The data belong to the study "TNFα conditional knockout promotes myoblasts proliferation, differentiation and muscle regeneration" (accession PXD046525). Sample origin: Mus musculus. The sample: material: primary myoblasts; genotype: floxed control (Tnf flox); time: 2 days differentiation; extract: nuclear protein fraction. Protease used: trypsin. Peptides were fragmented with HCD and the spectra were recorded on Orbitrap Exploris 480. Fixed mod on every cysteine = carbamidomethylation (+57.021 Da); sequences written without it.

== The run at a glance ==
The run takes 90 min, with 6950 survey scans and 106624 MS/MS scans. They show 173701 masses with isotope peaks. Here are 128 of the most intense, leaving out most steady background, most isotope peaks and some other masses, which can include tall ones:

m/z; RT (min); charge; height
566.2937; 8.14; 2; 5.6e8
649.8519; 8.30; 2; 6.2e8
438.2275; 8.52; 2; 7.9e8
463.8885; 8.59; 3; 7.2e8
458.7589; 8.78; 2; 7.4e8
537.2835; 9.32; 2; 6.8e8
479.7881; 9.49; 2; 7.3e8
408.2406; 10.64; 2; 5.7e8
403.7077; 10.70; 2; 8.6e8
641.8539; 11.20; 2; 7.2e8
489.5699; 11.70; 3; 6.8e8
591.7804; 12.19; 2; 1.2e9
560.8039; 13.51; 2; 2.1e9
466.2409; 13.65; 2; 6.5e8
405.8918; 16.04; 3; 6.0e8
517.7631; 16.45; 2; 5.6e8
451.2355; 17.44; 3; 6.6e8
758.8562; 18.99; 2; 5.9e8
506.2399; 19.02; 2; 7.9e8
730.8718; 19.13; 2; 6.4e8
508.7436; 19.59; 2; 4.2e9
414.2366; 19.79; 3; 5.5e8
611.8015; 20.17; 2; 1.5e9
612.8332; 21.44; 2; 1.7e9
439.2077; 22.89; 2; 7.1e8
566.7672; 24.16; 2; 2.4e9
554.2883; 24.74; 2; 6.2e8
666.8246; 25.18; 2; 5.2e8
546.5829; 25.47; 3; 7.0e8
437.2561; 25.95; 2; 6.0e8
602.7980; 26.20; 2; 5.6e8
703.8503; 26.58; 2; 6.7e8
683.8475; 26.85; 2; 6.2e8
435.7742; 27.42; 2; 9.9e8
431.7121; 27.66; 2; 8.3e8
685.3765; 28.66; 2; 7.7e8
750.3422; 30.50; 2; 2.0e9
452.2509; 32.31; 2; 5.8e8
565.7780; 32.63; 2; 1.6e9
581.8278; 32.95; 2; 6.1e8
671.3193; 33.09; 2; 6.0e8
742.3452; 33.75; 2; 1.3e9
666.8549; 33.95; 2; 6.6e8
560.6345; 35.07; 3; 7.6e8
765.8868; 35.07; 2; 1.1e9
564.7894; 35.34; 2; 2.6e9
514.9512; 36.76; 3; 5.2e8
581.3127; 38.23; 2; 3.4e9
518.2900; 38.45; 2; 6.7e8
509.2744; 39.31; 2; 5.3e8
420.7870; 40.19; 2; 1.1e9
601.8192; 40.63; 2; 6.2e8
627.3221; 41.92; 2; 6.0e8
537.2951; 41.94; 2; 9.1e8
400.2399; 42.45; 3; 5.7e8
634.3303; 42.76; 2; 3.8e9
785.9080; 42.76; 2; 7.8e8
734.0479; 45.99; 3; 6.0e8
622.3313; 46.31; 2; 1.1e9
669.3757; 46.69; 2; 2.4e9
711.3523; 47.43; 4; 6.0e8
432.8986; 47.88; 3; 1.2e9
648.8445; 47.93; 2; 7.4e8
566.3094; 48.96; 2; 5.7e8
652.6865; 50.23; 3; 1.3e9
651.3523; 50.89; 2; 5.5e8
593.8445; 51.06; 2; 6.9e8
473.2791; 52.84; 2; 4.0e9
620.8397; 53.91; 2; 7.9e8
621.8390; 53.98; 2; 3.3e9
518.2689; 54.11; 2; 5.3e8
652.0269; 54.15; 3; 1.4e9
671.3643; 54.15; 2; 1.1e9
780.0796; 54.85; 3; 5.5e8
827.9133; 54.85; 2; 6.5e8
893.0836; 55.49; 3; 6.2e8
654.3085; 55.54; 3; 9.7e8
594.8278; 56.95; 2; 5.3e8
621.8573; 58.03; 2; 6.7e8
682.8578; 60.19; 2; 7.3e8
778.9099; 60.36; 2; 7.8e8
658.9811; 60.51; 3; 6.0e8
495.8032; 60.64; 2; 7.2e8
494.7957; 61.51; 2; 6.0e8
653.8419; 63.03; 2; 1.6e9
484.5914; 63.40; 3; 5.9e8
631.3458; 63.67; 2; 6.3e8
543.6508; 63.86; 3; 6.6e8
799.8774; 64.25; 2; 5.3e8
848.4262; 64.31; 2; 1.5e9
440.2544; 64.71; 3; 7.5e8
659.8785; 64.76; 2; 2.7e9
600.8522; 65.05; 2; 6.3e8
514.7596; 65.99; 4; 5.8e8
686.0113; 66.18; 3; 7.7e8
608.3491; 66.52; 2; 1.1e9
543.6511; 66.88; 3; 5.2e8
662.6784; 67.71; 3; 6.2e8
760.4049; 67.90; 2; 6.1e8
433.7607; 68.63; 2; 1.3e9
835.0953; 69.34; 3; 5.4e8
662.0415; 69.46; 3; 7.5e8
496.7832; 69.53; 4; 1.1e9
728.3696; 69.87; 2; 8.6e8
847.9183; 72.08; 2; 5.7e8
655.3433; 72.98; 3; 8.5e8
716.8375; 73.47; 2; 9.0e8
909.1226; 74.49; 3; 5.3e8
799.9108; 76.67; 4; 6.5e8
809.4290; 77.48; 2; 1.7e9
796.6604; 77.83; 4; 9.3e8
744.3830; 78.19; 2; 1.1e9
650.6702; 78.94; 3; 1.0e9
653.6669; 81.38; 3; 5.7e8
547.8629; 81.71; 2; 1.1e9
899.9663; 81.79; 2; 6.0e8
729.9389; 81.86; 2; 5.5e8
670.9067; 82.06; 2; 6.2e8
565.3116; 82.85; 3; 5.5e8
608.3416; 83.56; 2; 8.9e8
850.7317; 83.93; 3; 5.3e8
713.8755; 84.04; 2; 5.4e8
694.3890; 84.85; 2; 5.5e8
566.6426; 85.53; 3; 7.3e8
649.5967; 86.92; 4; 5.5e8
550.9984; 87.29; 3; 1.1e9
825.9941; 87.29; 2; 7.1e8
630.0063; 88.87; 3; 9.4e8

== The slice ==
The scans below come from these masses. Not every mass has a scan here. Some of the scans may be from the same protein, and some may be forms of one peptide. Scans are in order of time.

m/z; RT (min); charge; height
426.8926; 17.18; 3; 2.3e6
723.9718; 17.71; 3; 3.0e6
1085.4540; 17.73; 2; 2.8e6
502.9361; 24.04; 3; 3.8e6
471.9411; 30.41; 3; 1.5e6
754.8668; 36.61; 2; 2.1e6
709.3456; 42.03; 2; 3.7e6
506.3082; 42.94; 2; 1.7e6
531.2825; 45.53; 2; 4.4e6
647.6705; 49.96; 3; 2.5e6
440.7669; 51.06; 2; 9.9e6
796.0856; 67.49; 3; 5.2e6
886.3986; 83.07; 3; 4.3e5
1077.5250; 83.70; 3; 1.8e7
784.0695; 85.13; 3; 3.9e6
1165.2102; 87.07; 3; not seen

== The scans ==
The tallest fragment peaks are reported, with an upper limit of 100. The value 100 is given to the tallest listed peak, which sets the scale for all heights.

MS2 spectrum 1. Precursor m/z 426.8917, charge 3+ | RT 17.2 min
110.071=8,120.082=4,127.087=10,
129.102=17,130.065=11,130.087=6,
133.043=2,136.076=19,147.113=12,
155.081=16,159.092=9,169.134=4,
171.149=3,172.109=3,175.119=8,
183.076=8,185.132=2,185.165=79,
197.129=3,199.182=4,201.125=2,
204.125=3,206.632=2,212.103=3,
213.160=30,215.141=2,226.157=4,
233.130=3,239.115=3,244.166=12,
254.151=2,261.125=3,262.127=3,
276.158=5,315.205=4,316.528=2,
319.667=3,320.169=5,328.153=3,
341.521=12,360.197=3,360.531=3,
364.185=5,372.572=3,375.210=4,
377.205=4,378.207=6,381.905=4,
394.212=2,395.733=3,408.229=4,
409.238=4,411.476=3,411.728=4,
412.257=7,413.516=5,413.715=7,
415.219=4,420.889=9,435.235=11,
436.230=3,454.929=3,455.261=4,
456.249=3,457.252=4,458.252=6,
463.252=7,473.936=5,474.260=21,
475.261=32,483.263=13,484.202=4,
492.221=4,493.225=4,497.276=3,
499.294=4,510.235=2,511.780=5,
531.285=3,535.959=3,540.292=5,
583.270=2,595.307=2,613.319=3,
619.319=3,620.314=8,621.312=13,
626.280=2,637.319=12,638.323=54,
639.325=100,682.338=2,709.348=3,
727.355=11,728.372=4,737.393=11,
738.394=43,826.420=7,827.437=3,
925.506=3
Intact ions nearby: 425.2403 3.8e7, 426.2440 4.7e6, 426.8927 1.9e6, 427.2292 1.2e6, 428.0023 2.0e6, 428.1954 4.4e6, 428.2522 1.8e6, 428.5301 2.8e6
Sequences that fit:
1. QAGPVVNTHMPK (confidence 0.99)
Peak assignments:
H immonium	110.071
y(1)-H2O	129.102
y(1)-NH3	130.087
y(1)	147.113
a(2)	172.109
b(2)-NH3	183.076
y(2)-H2O	226.157
b(3)-H2O	239.115
y(2)	244.166
y(9)+++	341.521
y(10)+++	360.531
y(6)++	364.185
y(3)	375.210
y(7)++	413.715
prec-H2O+++	420.889
b(5)-H2O	435.235
b(5)-NH3	436.230
y(8)++	463.252
y(9)++	511.780
y(10)-H2O++	531.285
y(10)++	540.292
y(5)-H2O	595.307
y(5)	613.319
y(6)-H2O	709.348
y(6)	727.355
y(7)	826.420
y(8)	925.506

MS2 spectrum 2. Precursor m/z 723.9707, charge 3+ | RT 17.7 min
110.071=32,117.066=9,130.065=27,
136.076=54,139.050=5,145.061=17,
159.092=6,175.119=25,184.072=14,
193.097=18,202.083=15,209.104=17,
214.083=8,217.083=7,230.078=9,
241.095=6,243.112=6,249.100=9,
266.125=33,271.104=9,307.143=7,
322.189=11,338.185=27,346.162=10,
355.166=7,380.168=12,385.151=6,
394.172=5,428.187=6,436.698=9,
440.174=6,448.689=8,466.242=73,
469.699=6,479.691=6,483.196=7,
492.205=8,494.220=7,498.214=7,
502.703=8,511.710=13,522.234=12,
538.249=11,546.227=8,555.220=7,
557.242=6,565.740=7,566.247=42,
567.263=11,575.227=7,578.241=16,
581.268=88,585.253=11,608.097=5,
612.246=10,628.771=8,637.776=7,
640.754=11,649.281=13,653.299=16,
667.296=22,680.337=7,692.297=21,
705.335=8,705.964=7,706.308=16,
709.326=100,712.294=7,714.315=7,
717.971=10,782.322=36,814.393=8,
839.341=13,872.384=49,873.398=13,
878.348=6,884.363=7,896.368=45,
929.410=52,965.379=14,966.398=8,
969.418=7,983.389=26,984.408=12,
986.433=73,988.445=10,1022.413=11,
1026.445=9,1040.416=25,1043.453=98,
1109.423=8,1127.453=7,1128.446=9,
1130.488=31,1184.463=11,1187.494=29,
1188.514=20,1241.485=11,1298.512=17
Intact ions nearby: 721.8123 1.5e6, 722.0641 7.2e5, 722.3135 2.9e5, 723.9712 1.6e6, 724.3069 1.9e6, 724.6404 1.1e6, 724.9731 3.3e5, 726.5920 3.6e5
Sequences that fit:
1. HQGGWTDGGSGSGGGYQDGAYR (confidence 0.99)
Peak assignments:
H immonium	110.071
internal GS-CO	117.066
Y immonium	136.076
internal GS	145.061
W immonium	159.092
y(1)	175.119
internal GGS-H2O	184.072
internal GGS	202.083
internal TD	217.083
internal DGG	230.078
b(2)-NH3	249.100
b(2)	266.125
y(2)	338.185
y(6)-H2O++	346.162
y(6)++	355.166
b(4)	380.168
y(7)-NH3++	428.187
y(7)++	436.698
b(9)-NH3++	440.174
b(9)++	448.689
y(4)	466.242
b(10)-H2O++	483.196
b(10)++	492.205
b(11)-H2O++	511.710
y(10)++	522.234
a(5)	538.249
b(12)-H2O++	555.220
y(11)-NH3++	557.242
y(11)++	565.740
b(5)	566.247
y(5)	581.268
y(12)-H2O++	585.253
b(14)-H2O++	612.246
y(13)-H2O++	628.771
y(13)++	637.776
b(15)-H2O++	640.754
b(6)-H2O	649.281
b(6)	667.296
y(6)-NH3	692.297
y(6)	709.326
prec-H2O+++	717.971
b(7)	782.322
b(8)	839.341
y(7)	872.384
b(9)-H2O	878.348
b(9)	896.368
y(8)	929.410
b(10)-H2O	965.379
y(9)-NH3	969.418
b(10)	983.389
y(9)	986.433
b(11)-H2O	1022.413
b(11)	1040.416
y(10)	1043.453
b(12)	1127.453
y(11)	1130.488
b(13)	1184.463
y(12)	1187.494
b(14)	1241.485
b(15)	1298.512

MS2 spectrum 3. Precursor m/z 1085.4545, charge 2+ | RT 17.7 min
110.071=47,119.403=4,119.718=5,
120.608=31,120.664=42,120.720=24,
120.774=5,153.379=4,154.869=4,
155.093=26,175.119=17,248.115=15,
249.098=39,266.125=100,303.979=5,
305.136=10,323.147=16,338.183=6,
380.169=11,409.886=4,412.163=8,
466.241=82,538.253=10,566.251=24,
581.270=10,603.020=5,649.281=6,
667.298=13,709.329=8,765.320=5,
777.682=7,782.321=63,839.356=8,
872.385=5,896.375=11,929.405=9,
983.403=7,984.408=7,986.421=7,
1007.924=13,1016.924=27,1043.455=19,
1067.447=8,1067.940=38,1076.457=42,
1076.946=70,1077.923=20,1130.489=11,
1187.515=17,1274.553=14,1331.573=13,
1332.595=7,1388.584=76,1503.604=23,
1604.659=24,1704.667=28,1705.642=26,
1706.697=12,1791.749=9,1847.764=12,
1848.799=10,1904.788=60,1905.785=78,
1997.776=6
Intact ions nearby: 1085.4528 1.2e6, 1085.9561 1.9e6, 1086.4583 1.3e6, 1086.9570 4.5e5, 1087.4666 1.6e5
The same neutral mass as scan 2, in a different charge state and at about the same time. Recurring here: that scan's y(5), y(6), y(7), y(8), y(9), y(10), y(11) and y(12).
Sequences that fit:
1. HQGGWTDGGSGSGGGYQDGAYR (confidence 0.99)
Peak assignments:
H immonium	110.071
y(1)	175.119
b(2)-H2O	248.115
b(2)-NH3	249.098
b(2)	266.125
b(3)-H2O	305.136
b(3)	323.147
y(2)	338.183
b(4)	380.169
y(4)	466.241
a(5)	538.253
b(5)	566.251
y(5)	581.270
b(6)-H2O	649.281
b(6)	667.298
y(6)	709.329
b(7)	782.321
b(8)	839.356
y(7)	872.385
b(9)	896.375
y(8)	929.405
b(10)	983.403
b(10) iso1	984.408
y(9)	986.421
y(21)-H2O++	1007.924
y(21)++	1016.924
y(10)	1043.455
prec-H2O++	1076.457
prec-NH3++	1076.946
y(11)	1130.489
y(12)	1187.515
y(13)	1274.553
y(14)	1331.573
y(15)	1388.584
y(16)	1503.604
y(17)	1604.659
b(18)	1704.667
y(19)	1847.764
y(20)	1904.788
y(20) iso1	1905.785

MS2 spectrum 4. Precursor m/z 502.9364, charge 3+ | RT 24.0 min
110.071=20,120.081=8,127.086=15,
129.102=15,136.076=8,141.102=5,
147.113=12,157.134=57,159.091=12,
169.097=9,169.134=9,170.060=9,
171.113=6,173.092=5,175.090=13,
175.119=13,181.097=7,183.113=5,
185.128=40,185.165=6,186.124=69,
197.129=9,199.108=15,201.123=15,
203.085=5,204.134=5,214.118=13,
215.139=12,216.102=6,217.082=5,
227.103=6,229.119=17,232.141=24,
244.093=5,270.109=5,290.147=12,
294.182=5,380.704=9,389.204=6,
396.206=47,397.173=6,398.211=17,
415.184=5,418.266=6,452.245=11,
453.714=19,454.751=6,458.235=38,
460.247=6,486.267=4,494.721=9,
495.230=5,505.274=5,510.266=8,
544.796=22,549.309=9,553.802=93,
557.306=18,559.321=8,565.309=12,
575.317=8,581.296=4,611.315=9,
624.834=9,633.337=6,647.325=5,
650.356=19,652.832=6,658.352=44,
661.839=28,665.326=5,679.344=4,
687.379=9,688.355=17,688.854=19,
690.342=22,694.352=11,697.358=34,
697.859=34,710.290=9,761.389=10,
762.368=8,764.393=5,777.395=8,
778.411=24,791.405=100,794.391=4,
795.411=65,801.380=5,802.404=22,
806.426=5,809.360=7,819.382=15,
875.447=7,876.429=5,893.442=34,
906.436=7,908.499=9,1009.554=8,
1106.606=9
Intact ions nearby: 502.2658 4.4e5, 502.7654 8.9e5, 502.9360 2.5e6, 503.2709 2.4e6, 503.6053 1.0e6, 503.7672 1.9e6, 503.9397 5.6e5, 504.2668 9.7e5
Sequences that fit:
1. IATDPTIHTVPEGR (confidence 0.99)
Peak assignments:
H immonium	110.071
a(2)	157.134
internal VP-CO	169.134
internal PT-CO	171.113
internal AT	173.092
y(1)	175.119
y(3)++	181.097
internal TV-H2O	183.113
b(2)	185.128
internal VP	197.129
internal PT	199.108
internal TV	201.123
internal TI	215.139
internal TD	217.082
internal PE	227.103
y(2)	232.141
y(7)-H2O++	389.204
y(7)++	398.211
internal TDPT	415.184
y(8)++	454.751
y(4)	458.235
y(9)++	505.274
y(10)-H2O++	544.796
y(10)++	553.802
y(5)	557.306
b(6)-H2O	581.296
y(11)++	611.315
y(12)-H2O++	652.832
y(6)	658.352
y(12)++	661.839
y(13)-H2O++	688.355
y(13)-H2O++ iso1	688.854
y(13)++	697.358
y(13)++ iso1	697.859
y(7)-H2O	777.395
y(7)	795.411
y(8)	908.499

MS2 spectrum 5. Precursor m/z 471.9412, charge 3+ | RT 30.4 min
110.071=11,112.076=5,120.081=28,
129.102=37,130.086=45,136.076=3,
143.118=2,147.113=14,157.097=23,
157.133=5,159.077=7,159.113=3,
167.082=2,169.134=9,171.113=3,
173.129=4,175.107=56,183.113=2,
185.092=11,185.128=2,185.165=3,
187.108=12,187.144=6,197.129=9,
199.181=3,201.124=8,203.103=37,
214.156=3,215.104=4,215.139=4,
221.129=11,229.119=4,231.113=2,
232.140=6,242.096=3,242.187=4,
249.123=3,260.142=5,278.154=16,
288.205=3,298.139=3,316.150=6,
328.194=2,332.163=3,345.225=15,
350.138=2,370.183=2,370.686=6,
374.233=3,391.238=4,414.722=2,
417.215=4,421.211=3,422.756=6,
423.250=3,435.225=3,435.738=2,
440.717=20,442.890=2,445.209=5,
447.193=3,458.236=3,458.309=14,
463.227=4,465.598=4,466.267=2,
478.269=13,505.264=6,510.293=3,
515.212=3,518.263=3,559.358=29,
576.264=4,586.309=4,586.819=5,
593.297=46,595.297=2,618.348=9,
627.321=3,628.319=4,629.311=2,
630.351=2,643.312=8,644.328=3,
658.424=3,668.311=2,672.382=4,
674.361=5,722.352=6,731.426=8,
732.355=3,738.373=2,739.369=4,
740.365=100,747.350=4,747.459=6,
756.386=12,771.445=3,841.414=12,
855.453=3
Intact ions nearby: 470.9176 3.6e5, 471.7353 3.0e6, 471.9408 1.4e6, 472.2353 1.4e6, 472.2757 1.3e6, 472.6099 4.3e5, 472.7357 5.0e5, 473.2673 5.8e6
Sequences that fit:
1. IKPSESNVTILGR (confidence 0.90)
Peak assignments:
y(2)	232.140
b(2)	242.187
y(3)-NH3	328.194
y(3)	345.225
b(7)-NH3++	370.183
y(4)	458.309
prec-NH3+++	466.267
y(5)	559.358
y(11)++	586.819
y(6)	658.424
b(7)-H2O	738.373
b(7)-NH3	739.369
b(7)	756.386
b(8)	855.453

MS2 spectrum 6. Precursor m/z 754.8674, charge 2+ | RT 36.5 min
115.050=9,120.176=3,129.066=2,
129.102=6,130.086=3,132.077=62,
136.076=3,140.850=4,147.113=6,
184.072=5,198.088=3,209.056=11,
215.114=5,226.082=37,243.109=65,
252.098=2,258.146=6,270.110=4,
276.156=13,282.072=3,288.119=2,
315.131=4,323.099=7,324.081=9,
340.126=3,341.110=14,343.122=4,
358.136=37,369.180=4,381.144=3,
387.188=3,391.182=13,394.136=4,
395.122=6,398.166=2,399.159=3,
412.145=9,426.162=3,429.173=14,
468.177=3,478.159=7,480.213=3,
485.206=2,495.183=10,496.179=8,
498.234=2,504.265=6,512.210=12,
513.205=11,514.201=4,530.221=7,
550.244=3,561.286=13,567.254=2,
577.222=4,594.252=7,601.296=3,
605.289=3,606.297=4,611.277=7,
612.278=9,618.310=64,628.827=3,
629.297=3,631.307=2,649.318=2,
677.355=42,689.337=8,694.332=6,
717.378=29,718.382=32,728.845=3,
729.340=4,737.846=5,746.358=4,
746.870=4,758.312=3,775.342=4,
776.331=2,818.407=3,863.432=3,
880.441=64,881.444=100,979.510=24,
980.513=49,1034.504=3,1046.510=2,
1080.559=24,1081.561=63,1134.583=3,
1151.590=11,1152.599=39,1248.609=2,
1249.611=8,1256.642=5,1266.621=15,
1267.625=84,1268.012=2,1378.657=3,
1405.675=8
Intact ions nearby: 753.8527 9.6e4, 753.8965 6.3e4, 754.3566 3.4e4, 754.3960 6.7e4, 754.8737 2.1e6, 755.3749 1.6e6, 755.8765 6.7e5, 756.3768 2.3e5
Sequences that fit:
1. NQDATVYVGGLDEK (confidence 0.99)
Peak assignments:
internal GG	115.050
y(1)-H2O	129.102
y(1)-NH3	130.086
Y immonium	136.076
y(1)	147.113
a(2)	215.114
b(2)-NH3	226.082
b(2)	243.109
y(2)-H2O	258.146
internal DAT-H2O	270.110
y(2)	276.156
internal DAT	288.119
internal QDA	315.131
b(3)-H2O	340.126
b(3)-NH3	341.110
b(3)	358.136
internal DATV	387.188
y(3)	391.182
b(4)-NH3	412.145
b(4)	429.173
y(4)	504.265
b(5)-H2O	512.210
b(5)	530.221
y(5)	561.286
b(6)-H2O	611.277
y(6)	618.310
y(13)-NH3++	689.337
y(7)	717.378
prec-NH3++	746.358
y(8)	880.441
y(9)	979.510
y(10)	1080.559
y(11)	1151.590
y(12)-H2O	1248.609
y(12)	1266.621

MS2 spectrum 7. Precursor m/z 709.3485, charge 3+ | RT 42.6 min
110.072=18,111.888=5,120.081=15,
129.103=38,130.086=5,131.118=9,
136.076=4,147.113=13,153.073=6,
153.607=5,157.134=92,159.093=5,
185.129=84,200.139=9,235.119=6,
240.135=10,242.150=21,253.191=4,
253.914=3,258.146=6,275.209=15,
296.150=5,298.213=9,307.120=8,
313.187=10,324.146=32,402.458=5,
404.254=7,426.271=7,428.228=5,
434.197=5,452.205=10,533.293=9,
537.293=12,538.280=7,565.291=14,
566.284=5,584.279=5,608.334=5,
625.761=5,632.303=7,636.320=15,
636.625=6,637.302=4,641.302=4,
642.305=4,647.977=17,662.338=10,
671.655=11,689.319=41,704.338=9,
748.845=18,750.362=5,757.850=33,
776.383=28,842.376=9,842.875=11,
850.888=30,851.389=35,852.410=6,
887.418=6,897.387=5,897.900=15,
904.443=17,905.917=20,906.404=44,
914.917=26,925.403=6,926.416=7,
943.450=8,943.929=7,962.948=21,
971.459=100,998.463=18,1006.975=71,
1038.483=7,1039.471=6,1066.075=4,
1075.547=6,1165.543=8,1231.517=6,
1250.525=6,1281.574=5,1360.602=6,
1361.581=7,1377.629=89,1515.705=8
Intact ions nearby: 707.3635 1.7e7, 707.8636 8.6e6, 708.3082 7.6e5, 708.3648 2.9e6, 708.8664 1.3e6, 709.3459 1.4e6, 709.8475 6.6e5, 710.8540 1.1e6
Sequences that fit:
1. LALQWHPDNFQNEEEKK (confidence 0.99)
Peak assignments:
H immonium	110.072
F immonium	120.081
y(1)-H2O	129.103
y(1)-NH3	130.086
y(1)	147.113
a(2)	157.134
W immonium	159.093
b(2)	185.129
internal HP	235.119
internal LQ	242.150
y(4)-H2O++	258.146
y(2)	275.209
internal WH-CO	296.150
b(3)	298.213
internal ALQ	313.187
internal WH	324.146
y(3)	404.254
b(4)	426.271
internal LQW	428.228
internal QWH	452.205
y(4)	533.293
internal LQWH	565.291
y(15)+++	647.977
y(5)	662.338
y(16)+++	671.655
y(11)++	689.319
y(12)-H2O++	748.845
y(12)++	757.850
y(6)	776.383
y(13)-NH3++	842.376
y(13)-NH3++ iso1	842.875
y(13)++	850.888
y(13)++ iso1	851.389
y(7)-NH3	887.418
y(7)	904.443
y(14)-H2O++	905.917
y(14)-NH3++	906.404
y(14)++	914.917
b(15)++	926.416
y(15)-NH3++	962.948
y(15)++	971.459
y(16)-NH3++	998.463
y(16)++	1006.975
y(9)	1165.543
y(11)-NH3	1360.602
y(11)	1377.629

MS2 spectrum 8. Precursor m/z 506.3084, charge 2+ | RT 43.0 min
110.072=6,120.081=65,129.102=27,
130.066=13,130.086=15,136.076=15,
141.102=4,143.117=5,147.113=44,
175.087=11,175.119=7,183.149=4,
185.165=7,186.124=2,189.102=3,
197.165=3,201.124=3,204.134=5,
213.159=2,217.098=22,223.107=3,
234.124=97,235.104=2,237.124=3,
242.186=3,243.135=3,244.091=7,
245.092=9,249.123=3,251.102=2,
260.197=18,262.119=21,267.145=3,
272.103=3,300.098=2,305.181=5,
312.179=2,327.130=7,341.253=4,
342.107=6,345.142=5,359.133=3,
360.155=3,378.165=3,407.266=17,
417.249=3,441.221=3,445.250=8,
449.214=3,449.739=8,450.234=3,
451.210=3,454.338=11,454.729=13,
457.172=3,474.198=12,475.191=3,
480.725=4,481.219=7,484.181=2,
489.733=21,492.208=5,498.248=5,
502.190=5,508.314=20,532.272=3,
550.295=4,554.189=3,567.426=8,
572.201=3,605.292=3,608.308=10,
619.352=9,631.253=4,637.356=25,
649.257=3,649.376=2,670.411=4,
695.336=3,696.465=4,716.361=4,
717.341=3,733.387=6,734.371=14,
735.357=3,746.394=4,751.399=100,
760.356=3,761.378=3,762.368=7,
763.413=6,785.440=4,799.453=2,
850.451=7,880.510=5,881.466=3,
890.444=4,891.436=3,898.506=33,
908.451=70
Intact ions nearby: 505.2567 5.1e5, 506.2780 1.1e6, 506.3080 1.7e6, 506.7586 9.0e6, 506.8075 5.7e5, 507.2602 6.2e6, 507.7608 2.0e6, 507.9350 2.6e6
Sequences that fit: no confident match

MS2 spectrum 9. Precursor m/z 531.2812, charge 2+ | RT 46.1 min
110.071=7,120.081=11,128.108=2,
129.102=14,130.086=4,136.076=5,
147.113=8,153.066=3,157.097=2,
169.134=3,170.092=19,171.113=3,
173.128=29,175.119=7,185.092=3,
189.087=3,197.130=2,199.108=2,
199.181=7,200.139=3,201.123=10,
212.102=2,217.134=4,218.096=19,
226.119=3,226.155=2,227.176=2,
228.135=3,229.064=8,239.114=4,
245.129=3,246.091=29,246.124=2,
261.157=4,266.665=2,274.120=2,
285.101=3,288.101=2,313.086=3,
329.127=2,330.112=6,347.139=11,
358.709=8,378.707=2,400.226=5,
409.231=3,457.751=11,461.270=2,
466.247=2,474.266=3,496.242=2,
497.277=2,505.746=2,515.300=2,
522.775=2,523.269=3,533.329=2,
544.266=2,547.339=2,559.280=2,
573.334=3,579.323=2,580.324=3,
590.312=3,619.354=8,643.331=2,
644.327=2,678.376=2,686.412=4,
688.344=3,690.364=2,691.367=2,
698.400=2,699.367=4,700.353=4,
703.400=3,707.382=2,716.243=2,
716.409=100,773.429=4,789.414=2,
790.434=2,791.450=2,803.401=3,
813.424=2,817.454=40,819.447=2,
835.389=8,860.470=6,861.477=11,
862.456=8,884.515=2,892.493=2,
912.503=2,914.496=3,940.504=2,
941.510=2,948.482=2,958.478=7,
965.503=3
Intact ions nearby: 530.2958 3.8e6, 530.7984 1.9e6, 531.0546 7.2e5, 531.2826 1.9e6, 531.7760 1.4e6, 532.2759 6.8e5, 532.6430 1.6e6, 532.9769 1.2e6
Sequences that fit:
1. FPNLESINK (confidence 0.90)
Peak assignments:
F immonium	120.081
y(1)-H2O	129.102
y(1)-NH3	130.086
y(1)	147.113
a(2)	217.134
b(2)	245.129
y(2)	261.157
y(7)-H2O++	400.226
y(7)++	409.231
y(8)++	457.751
y(4)	461.270
prec-NH3++	522.775
y(5)	590.312
b(6)	688.344
y(6)	703.400
y(7)	817.454
y(8)	914.496

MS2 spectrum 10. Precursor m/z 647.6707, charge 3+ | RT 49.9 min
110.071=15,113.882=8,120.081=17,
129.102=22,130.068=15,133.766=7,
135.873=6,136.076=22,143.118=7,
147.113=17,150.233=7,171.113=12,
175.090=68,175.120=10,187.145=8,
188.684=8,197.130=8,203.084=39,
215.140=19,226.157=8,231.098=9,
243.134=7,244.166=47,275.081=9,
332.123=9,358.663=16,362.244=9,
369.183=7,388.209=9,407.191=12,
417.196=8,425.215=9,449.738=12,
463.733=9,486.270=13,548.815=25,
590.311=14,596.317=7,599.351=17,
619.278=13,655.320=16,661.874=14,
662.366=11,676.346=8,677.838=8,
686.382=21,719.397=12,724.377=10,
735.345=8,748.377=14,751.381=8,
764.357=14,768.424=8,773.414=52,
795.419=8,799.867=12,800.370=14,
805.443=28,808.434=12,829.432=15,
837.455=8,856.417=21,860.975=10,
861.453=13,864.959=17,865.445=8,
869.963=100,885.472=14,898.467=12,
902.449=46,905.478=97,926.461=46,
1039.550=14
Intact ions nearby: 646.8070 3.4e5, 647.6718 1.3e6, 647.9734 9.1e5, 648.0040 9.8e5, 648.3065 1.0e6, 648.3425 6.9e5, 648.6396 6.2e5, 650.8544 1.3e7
Sequences that fit:
1. MAEMRPPLIESSINQPK (confidence 0.99)
Peak assignments:
y(1)-H2O	129.102
y(1)	147.113
a(2)	175.090
b(2)	203.084
internal IE-CO	215.140
y(2)-H2O	226.157
internal IE	243.134
y(2)	244.166
b(3)	332.123
b(6)++	358.663
b(7)++	407.191
internal IESS	417.196
b(8)++	463.733
y(4)	486.270
y(5)	599.351
b(5)	619.278
y(12)++	661.874
y(6)	686.382
y(7)	773.414
y(14)++	805.443
y(15)-NH3++	861.453
y(15)++	869.963
a(8)	898.467
y(8)	902.449
y(16)++	905.478
b(8)	926.461
b(9)	1039.550

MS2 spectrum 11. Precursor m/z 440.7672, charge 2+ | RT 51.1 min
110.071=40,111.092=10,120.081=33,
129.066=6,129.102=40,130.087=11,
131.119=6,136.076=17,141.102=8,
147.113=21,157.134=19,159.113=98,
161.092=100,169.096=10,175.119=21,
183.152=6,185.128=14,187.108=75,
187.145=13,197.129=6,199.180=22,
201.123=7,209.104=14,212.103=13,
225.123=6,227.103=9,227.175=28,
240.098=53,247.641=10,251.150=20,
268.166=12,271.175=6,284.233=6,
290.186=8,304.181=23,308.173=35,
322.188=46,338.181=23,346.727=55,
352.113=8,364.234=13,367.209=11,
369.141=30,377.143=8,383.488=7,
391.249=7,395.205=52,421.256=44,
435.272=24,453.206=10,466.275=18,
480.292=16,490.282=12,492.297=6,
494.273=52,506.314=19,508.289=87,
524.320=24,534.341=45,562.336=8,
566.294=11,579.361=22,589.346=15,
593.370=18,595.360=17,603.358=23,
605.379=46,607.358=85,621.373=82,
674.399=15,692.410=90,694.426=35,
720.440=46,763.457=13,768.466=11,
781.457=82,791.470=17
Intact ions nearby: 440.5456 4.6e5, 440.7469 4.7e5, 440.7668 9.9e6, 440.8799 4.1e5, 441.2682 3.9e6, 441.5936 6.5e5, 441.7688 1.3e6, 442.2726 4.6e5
Sequences that fit:
1. VSVAHLLAA (confidence 0.99)
Peak assignments:
H immonium	110.071
a(2)	159.113
y(2)	161.092
b(2)-H2O	169.096
b(2)	187.108
b(5)++	247.641
b(3)-H2O	268.166
b(6)++	304.181
internal VAH	308.173
internal AHL	322.188
internal HLL	364.234
internal SVAH	395.205
internal VAHL	421.256
internal AHLL	435.272
a(5)	466.275
b(5)	494.273
y(5)	524.320
a(6)	579.361
b(6)-H2O	589.346
y(6)	595.360
b(6)	607.358
y(7)	694.426
b(7)	720.440
y(8)	781.457
b(8)	791.470

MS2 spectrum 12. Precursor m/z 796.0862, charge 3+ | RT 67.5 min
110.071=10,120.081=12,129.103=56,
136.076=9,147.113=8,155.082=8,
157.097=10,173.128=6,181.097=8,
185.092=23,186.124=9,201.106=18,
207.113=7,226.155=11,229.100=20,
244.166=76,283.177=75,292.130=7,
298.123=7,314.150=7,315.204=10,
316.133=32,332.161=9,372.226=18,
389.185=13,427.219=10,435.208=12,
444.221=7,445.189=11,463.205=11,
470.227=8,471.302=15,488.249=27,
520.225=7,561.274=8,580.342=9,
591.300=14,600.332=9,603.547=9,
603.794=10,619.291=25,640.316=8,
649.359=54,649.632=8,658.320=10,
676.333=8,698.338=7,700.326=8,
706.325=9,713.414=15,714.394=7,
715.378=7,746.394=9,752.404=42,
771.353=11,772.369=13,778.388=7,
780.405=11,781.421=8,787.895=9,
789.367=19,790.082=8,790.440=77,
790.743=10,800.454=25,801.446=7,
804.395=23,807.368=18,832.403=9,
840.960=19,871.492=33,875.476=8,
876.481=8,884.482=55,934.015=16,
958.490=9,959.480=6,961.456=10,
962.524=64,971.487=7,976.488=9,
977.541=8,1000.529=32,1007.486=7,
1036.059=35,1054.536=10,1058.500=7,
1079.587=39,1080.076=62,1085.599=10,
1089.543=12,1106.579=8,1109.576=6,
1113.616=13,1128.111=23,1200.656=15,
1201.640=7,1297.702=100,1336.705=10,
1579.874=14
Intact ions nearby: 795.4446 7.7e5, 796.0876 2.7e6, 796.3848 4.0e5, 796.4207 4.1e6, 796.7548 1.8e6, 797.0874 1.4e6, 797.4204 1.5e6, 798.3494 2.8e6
Sequences that fit:
1. MPSFGVSTPGKPSLEASLEVGAPK (confidence 0.75)
2. something else (confidence 0.25)
Peak assignments:
F immonium	120.081
y(1)-H2O	129.103
y(1)	147.113
internal PG	155.082
internal GV	157.097
internal PS	185.092
internal GK	186.124
a(2)	201.106
y(2)-H2O	226.155
b(2)	229.100
y(2)	244.166
internal PGK	283.177
internal SFG	292.130
b(3)-H2O	298.123
internal PSF-H2O	314.150
y(3)	315.204
b(3)	316.133
internal PSF	332.161
y(4)	372.226
internal PSFG	389.185
internal PSLE	427.219
a(4)	435.208
b(4)-H2O	445.189
b(4)	463.205
y(5)	471.302
internal PSFGV	488.249
b(5)	520.225
a(6)	591.300
y(6)	600.332
b(6)	619.291
y(13)++	649.359
b(7)	706.325
y(7)	713.414
y(23)+++	752.404
y(16)-H2O++	781.421
b(8)-H2O	789.367
prec-H2O+++	790.082
y(16)++	790.440
y(8)	800.454
b(8)	807.368
y(17)++	840.960
y(9)	871.492
y(18)-H2O++	875.476
y(18)++	884.482
y(19)++	934.015
b(19)++	958.490
b(10)	961.456
y(20)++	962.524
y(10)	1000.529
y(21)++	1036.059
y(22)++	1079.587
b(11)	1089.543
y(11)	1113.616
y(23)++	1128.111
y(12)	1200.656
y(13)	1297.702
y(16)	1579.874

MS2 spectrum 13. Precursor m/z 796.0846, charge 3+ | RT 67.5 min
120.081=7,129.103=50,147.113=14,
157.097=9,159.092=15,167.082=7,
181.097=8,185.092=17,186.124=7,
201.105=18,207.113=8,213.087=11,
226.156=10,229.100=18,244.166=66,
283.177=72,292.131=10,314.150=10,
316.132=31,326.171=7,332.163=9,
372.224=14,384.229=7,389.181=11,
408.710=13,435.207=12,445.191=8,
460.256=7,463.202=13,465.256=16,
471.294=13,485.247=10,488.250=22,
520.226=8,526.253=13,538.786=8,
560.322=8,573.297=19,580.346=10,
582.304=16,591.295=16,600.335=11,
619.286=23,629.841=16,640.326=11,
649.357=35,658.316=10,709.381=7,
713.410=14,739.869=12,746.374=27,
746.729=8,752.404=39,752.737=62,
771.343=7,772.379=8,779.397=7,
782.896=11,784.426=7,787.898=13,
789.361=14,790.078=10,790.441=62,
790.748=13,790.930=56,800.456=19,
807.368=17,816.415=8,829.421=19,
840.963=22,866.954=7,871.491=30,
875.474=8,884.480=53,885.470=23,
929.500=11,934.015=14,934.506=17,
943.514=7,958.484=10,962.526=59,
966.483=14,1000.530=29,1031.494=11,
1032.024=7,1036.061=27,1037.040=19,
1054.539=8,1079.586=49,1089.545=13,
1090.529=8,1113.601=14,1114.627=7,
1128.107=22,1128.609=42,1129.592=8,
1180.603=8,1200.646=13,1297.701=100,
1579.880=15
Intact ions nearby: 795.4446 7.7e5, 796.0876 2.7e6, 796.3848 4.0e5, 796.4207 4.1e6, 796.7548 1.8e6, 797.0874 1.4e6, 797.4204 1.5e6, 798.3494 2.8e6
Sequences that fit:
1. MPSFGVSTPGKPSLEASLEVGAPK (confidence 0.75)
2. something else (confidence 0.25)
Peak assignments:
F immonium	120.081
y(1)-H2O	129.103
y(1)	147.113
internal GV	157.097
internal PS-H2O	167.082
internal PS	185.092
internal GK	186.124
a(2)	201.105
y(2)-H2O	226.156
b(2)	229.100
y(2)	244.166
internal PGK	283.177
internal SFG	292.131
internal PSF-H2O	314.150
b(3)	316.132
internal PSF	332.163
y(4)	372.224
internal PSFG	389.181
a(4)	435.207
b(4)-H2O	445.191
b(4)	463.202
y(5)	471.294
internal PSFGV	488.250
b(5)	520.226
internal PGKPSL	580.346
a(6)	591.295
y(6)	600.335
b(6)	619.286
y(13)++	649.357
y(7)	713.410
y(23)+++	752.404
y(23)+++ iso1	752.737
b(8)-H2O	789.361
prec-H2O+++	790.078
y(16)++	790.441
y(8)	800.456
b(8)	807.368
y(17)++	840.963
y(9)	871.491
y(18)-H2O++	875.474
y(18)++	884.480
y(19)++	934.015
b(19)++	958.484
y(20)++	962.526
y(10)	1000.530
y(21)++	1036.061
y(22)++	1079.586
b(11)	1089.545
y(11)	1113.601
y(23)++	1128.107
y(23)++ iso1	1128.609
y(12)	1200.646
y(13)	1297.701
y(16)	1579.880

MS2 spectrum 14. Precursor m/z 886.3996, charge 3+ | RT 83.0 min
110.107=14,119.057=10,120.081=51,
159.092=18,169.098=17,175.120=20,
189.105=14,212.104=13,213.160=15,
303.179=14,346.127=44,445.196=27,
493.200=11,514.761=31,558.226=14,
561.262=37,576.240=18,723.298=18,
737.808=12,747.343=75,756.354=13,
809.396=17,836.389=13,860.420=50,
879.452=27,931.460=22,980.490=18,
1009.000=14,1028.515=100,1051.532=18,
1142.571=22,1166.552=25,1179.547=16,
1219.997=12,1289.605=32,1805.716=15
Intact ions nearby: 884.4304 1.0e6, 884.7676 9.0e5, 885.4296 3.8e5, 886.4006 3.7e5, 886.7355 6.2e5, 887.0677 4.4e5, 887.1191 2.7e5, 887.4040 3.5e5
Sequences that fit:
1. TEDVMFISDNESFNPALWEEQR (confidence 0.99)
Peak assignments:
F immonium	120.081
W immonium	159.092
internal PA	169.098
y(1)	175.120
internal NP	212.104
y(2)	303.179
b(3)	346.127
b(4)	445.196
y(8)++	514.761
b(5)-H2O	558.226
y(4)	561.262
b(5)	576.240
b(6)	723.298
y(5)	747.343
b(7)	836.389
y(6)	860.420
y(7)	931.460
y(8)	1028.515
y(9)	1142.571
y(10)	1289.605

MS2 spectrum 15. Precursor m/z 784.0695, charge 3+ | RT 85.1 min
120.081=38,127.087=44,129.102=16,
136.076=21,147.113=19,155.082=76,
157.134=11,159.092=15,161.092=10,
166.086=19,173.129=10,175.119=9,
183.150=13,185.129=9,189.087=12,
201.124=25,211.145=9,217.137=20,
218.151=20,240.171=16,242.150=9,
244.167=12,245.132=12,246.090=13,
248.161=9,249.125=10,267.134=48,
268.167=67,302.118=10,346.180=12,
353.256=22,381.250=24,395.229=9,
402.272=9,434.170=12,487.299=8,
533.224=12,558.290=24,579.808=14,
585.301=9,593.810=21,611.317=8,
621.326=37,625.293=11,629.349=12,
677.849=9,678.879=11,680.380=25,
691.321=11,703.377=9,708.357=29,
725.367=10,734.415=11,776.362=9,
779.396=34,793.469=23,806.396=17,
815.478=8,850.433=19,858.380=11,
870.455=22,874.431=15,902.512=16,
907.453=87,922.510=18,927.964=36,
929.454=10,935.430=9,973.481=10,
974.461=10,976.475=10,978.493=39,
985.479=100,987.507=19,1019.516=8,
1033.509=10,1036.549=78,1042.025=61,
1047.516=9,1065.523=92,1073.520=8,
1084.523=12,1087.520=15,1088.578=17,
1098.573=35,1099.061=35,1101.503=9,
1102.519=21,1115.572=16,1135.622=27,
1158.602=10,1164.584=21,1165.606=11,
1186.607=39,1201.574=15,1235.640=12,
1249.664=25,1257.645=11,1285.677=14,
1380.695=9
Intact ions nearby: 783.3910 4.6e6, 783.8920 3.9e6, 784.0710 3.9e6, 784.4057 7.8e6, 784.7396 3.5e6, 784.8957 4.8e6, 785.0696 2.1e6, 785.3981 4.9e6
Sequences that fit:
1. GPLLDDGALLQAVSAGAASPEFTK + a sodium ion in place of a proton (+21.982 Da) (site open) (confidence 0.90)
Peak assignments:
F immonium	120.081
a(2)	127.087
y(1)-H2O	129.102
y(1)	147.113
b(2)	155.082
internal AL-CO	157.134
internal PL-CO	183.150
internal AL	185.129
internal PL	211.145
a(3)	240.171
internal LQ	242.150
y(2)	248.161
internal FT	249.125
b(3)	268.167
a(4)	353.256
b(4)	381.250
y(3)	395.229
y(5)	621.326
y(6)	708.357
y(7)	779.396
y(8)	850.433
b(9)	874.431
y(9)	907.453
y(19)++	927.964
y(20)-H2O++	976.475
y(10)	978.493
y(20)++	985.479
b(10)	987.507
y(21)-NH3++	1033.509
y(21)++	1042.025
y(11)-H2O	1047.516
y(11)	1065.523
y(22)++	1098.573
b(11)	1115.572
y(12)	1164.584
b(12)	1186.607
y(13)	1235.640
b(13)	1285.677

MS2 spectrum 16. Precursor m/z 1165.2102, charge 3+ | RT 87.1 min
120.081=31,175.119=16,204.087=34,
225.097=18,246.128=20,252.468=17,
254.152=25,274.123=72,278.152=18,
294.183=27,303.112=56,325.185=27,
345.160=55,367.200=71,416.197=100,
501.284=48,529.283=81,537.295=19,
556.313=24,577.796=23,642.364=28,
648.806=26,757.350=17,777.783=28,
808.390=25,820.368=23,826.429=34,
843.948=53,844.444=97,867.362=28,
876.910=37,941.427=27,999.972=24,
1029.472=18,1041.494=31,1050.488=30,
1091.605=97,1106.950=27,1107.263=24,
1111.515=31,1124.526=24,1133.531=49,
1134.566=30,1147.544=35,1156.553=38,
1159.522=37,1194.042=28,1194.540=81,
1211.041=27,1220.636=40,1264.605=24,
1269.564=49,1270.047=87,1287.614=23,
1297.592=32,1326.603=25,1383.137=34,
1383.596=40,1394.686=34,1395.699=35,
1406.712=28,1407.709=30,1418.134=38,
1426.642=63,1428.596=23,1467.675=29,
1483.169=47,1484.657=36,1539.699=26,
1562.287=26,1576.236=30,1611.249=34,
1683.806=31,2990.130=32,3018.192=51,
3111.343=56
Sequences that fit:
1. LCAALLSNISDCDETFNYWEPTHYLIYGK (confidence 0.90)
Peak assignments:
F immonium	120.081
a(2)	246.128
b(2)	274.123
internal CAA	303.112
b(3)	345.160
y(3)	367.200
b(4)	416.197
a(5)	501.284
b(5)	529.283
y(9)-H2O++	537.295
b(6)	642.364
b(8)-NH3	826.429
y(26)+++	1050.488
y(9)	1091.605
prec-NH3+++	1159.522
y(10)	1220.636
y(20)++	1269.564
y(22)++	1383.137
y(11)	1406.712
y(11) iso1	1407.709
y(23)-NH3++	1418.134
y(23)++	1426.642
y(24)++	1483.169
y(25)++	1539.699
y(13)	1683.806

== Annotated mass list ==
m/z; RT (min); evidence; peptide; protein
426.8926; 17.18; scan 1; QAGPVVNTHMPK; Sf3b4
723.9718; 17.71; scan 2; HQGGWTDGGSGSGGGYQDGAYR; Fam98a
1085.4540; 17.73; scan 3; HQGGWTDGGSGSGGGYQDGAYR; Fam98a
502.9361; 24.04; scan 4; IATDPTIHTVPEGR; Alg9
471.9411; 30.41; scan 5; IKPSESNVTILGR; Eed
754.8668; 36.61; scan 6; NQDATVYVGGLDEK; Sf3b4
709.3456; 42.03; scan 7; LALQWHPDNFQNEEEKK; Dnajc3
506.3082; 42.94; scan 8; unlabelled; -
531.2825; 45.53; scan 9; FPNLESINK; Erbin
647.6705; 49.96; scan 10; MAEMRPPLIESSINQPK; Erbin
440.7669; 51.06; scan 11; VSVAHLLAA; Fam98a
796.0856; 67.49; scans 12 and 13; MPSFGVSTPGKPSLEASLEVGAPK (uncertain); -
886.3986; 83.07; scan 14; TEDVMFISDNESFNPALWEEQR; Erbin
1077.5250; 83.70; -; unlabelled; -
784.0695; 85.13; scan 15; GPLLDDGALLQAVSAGAASPEFTK and a sodium ion in place of a proton (+21.982 Da), position not fixed by the fragments; Fam98a
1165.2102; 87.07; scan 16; LCAALLSNISDCDETFNYWEPTHYLIYGK; Alg9

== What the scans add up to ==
- Scans 1 and 6: 2 peptides of Splicing factor 3B subunit 4 (Sf3b4, Q8QZY9). These scans cover residues 10-23 and 35-46 of its 424 residues.
- Scans 2, 3, 11 and 15: 3 peptides of Protein FAM98A (Fam98a, Q3TJZ6). These scans cover residues 21-44, 263-271 and 378-399 of its 515 residues.
- Scans 4 and 16: 2 peptides of Alpha-1,2-mannosyltransferase ALG9 (Alg9, Q8VDI9). These scans cover residues 70-98 and 449-462 of its 611 residues.
- Scans 9, 10 and 14: 3 peptides of Erbin (Erbin, Q80TH2). These scans cover residues 433-454, 606-622 and 810-818 of its 1402 residues.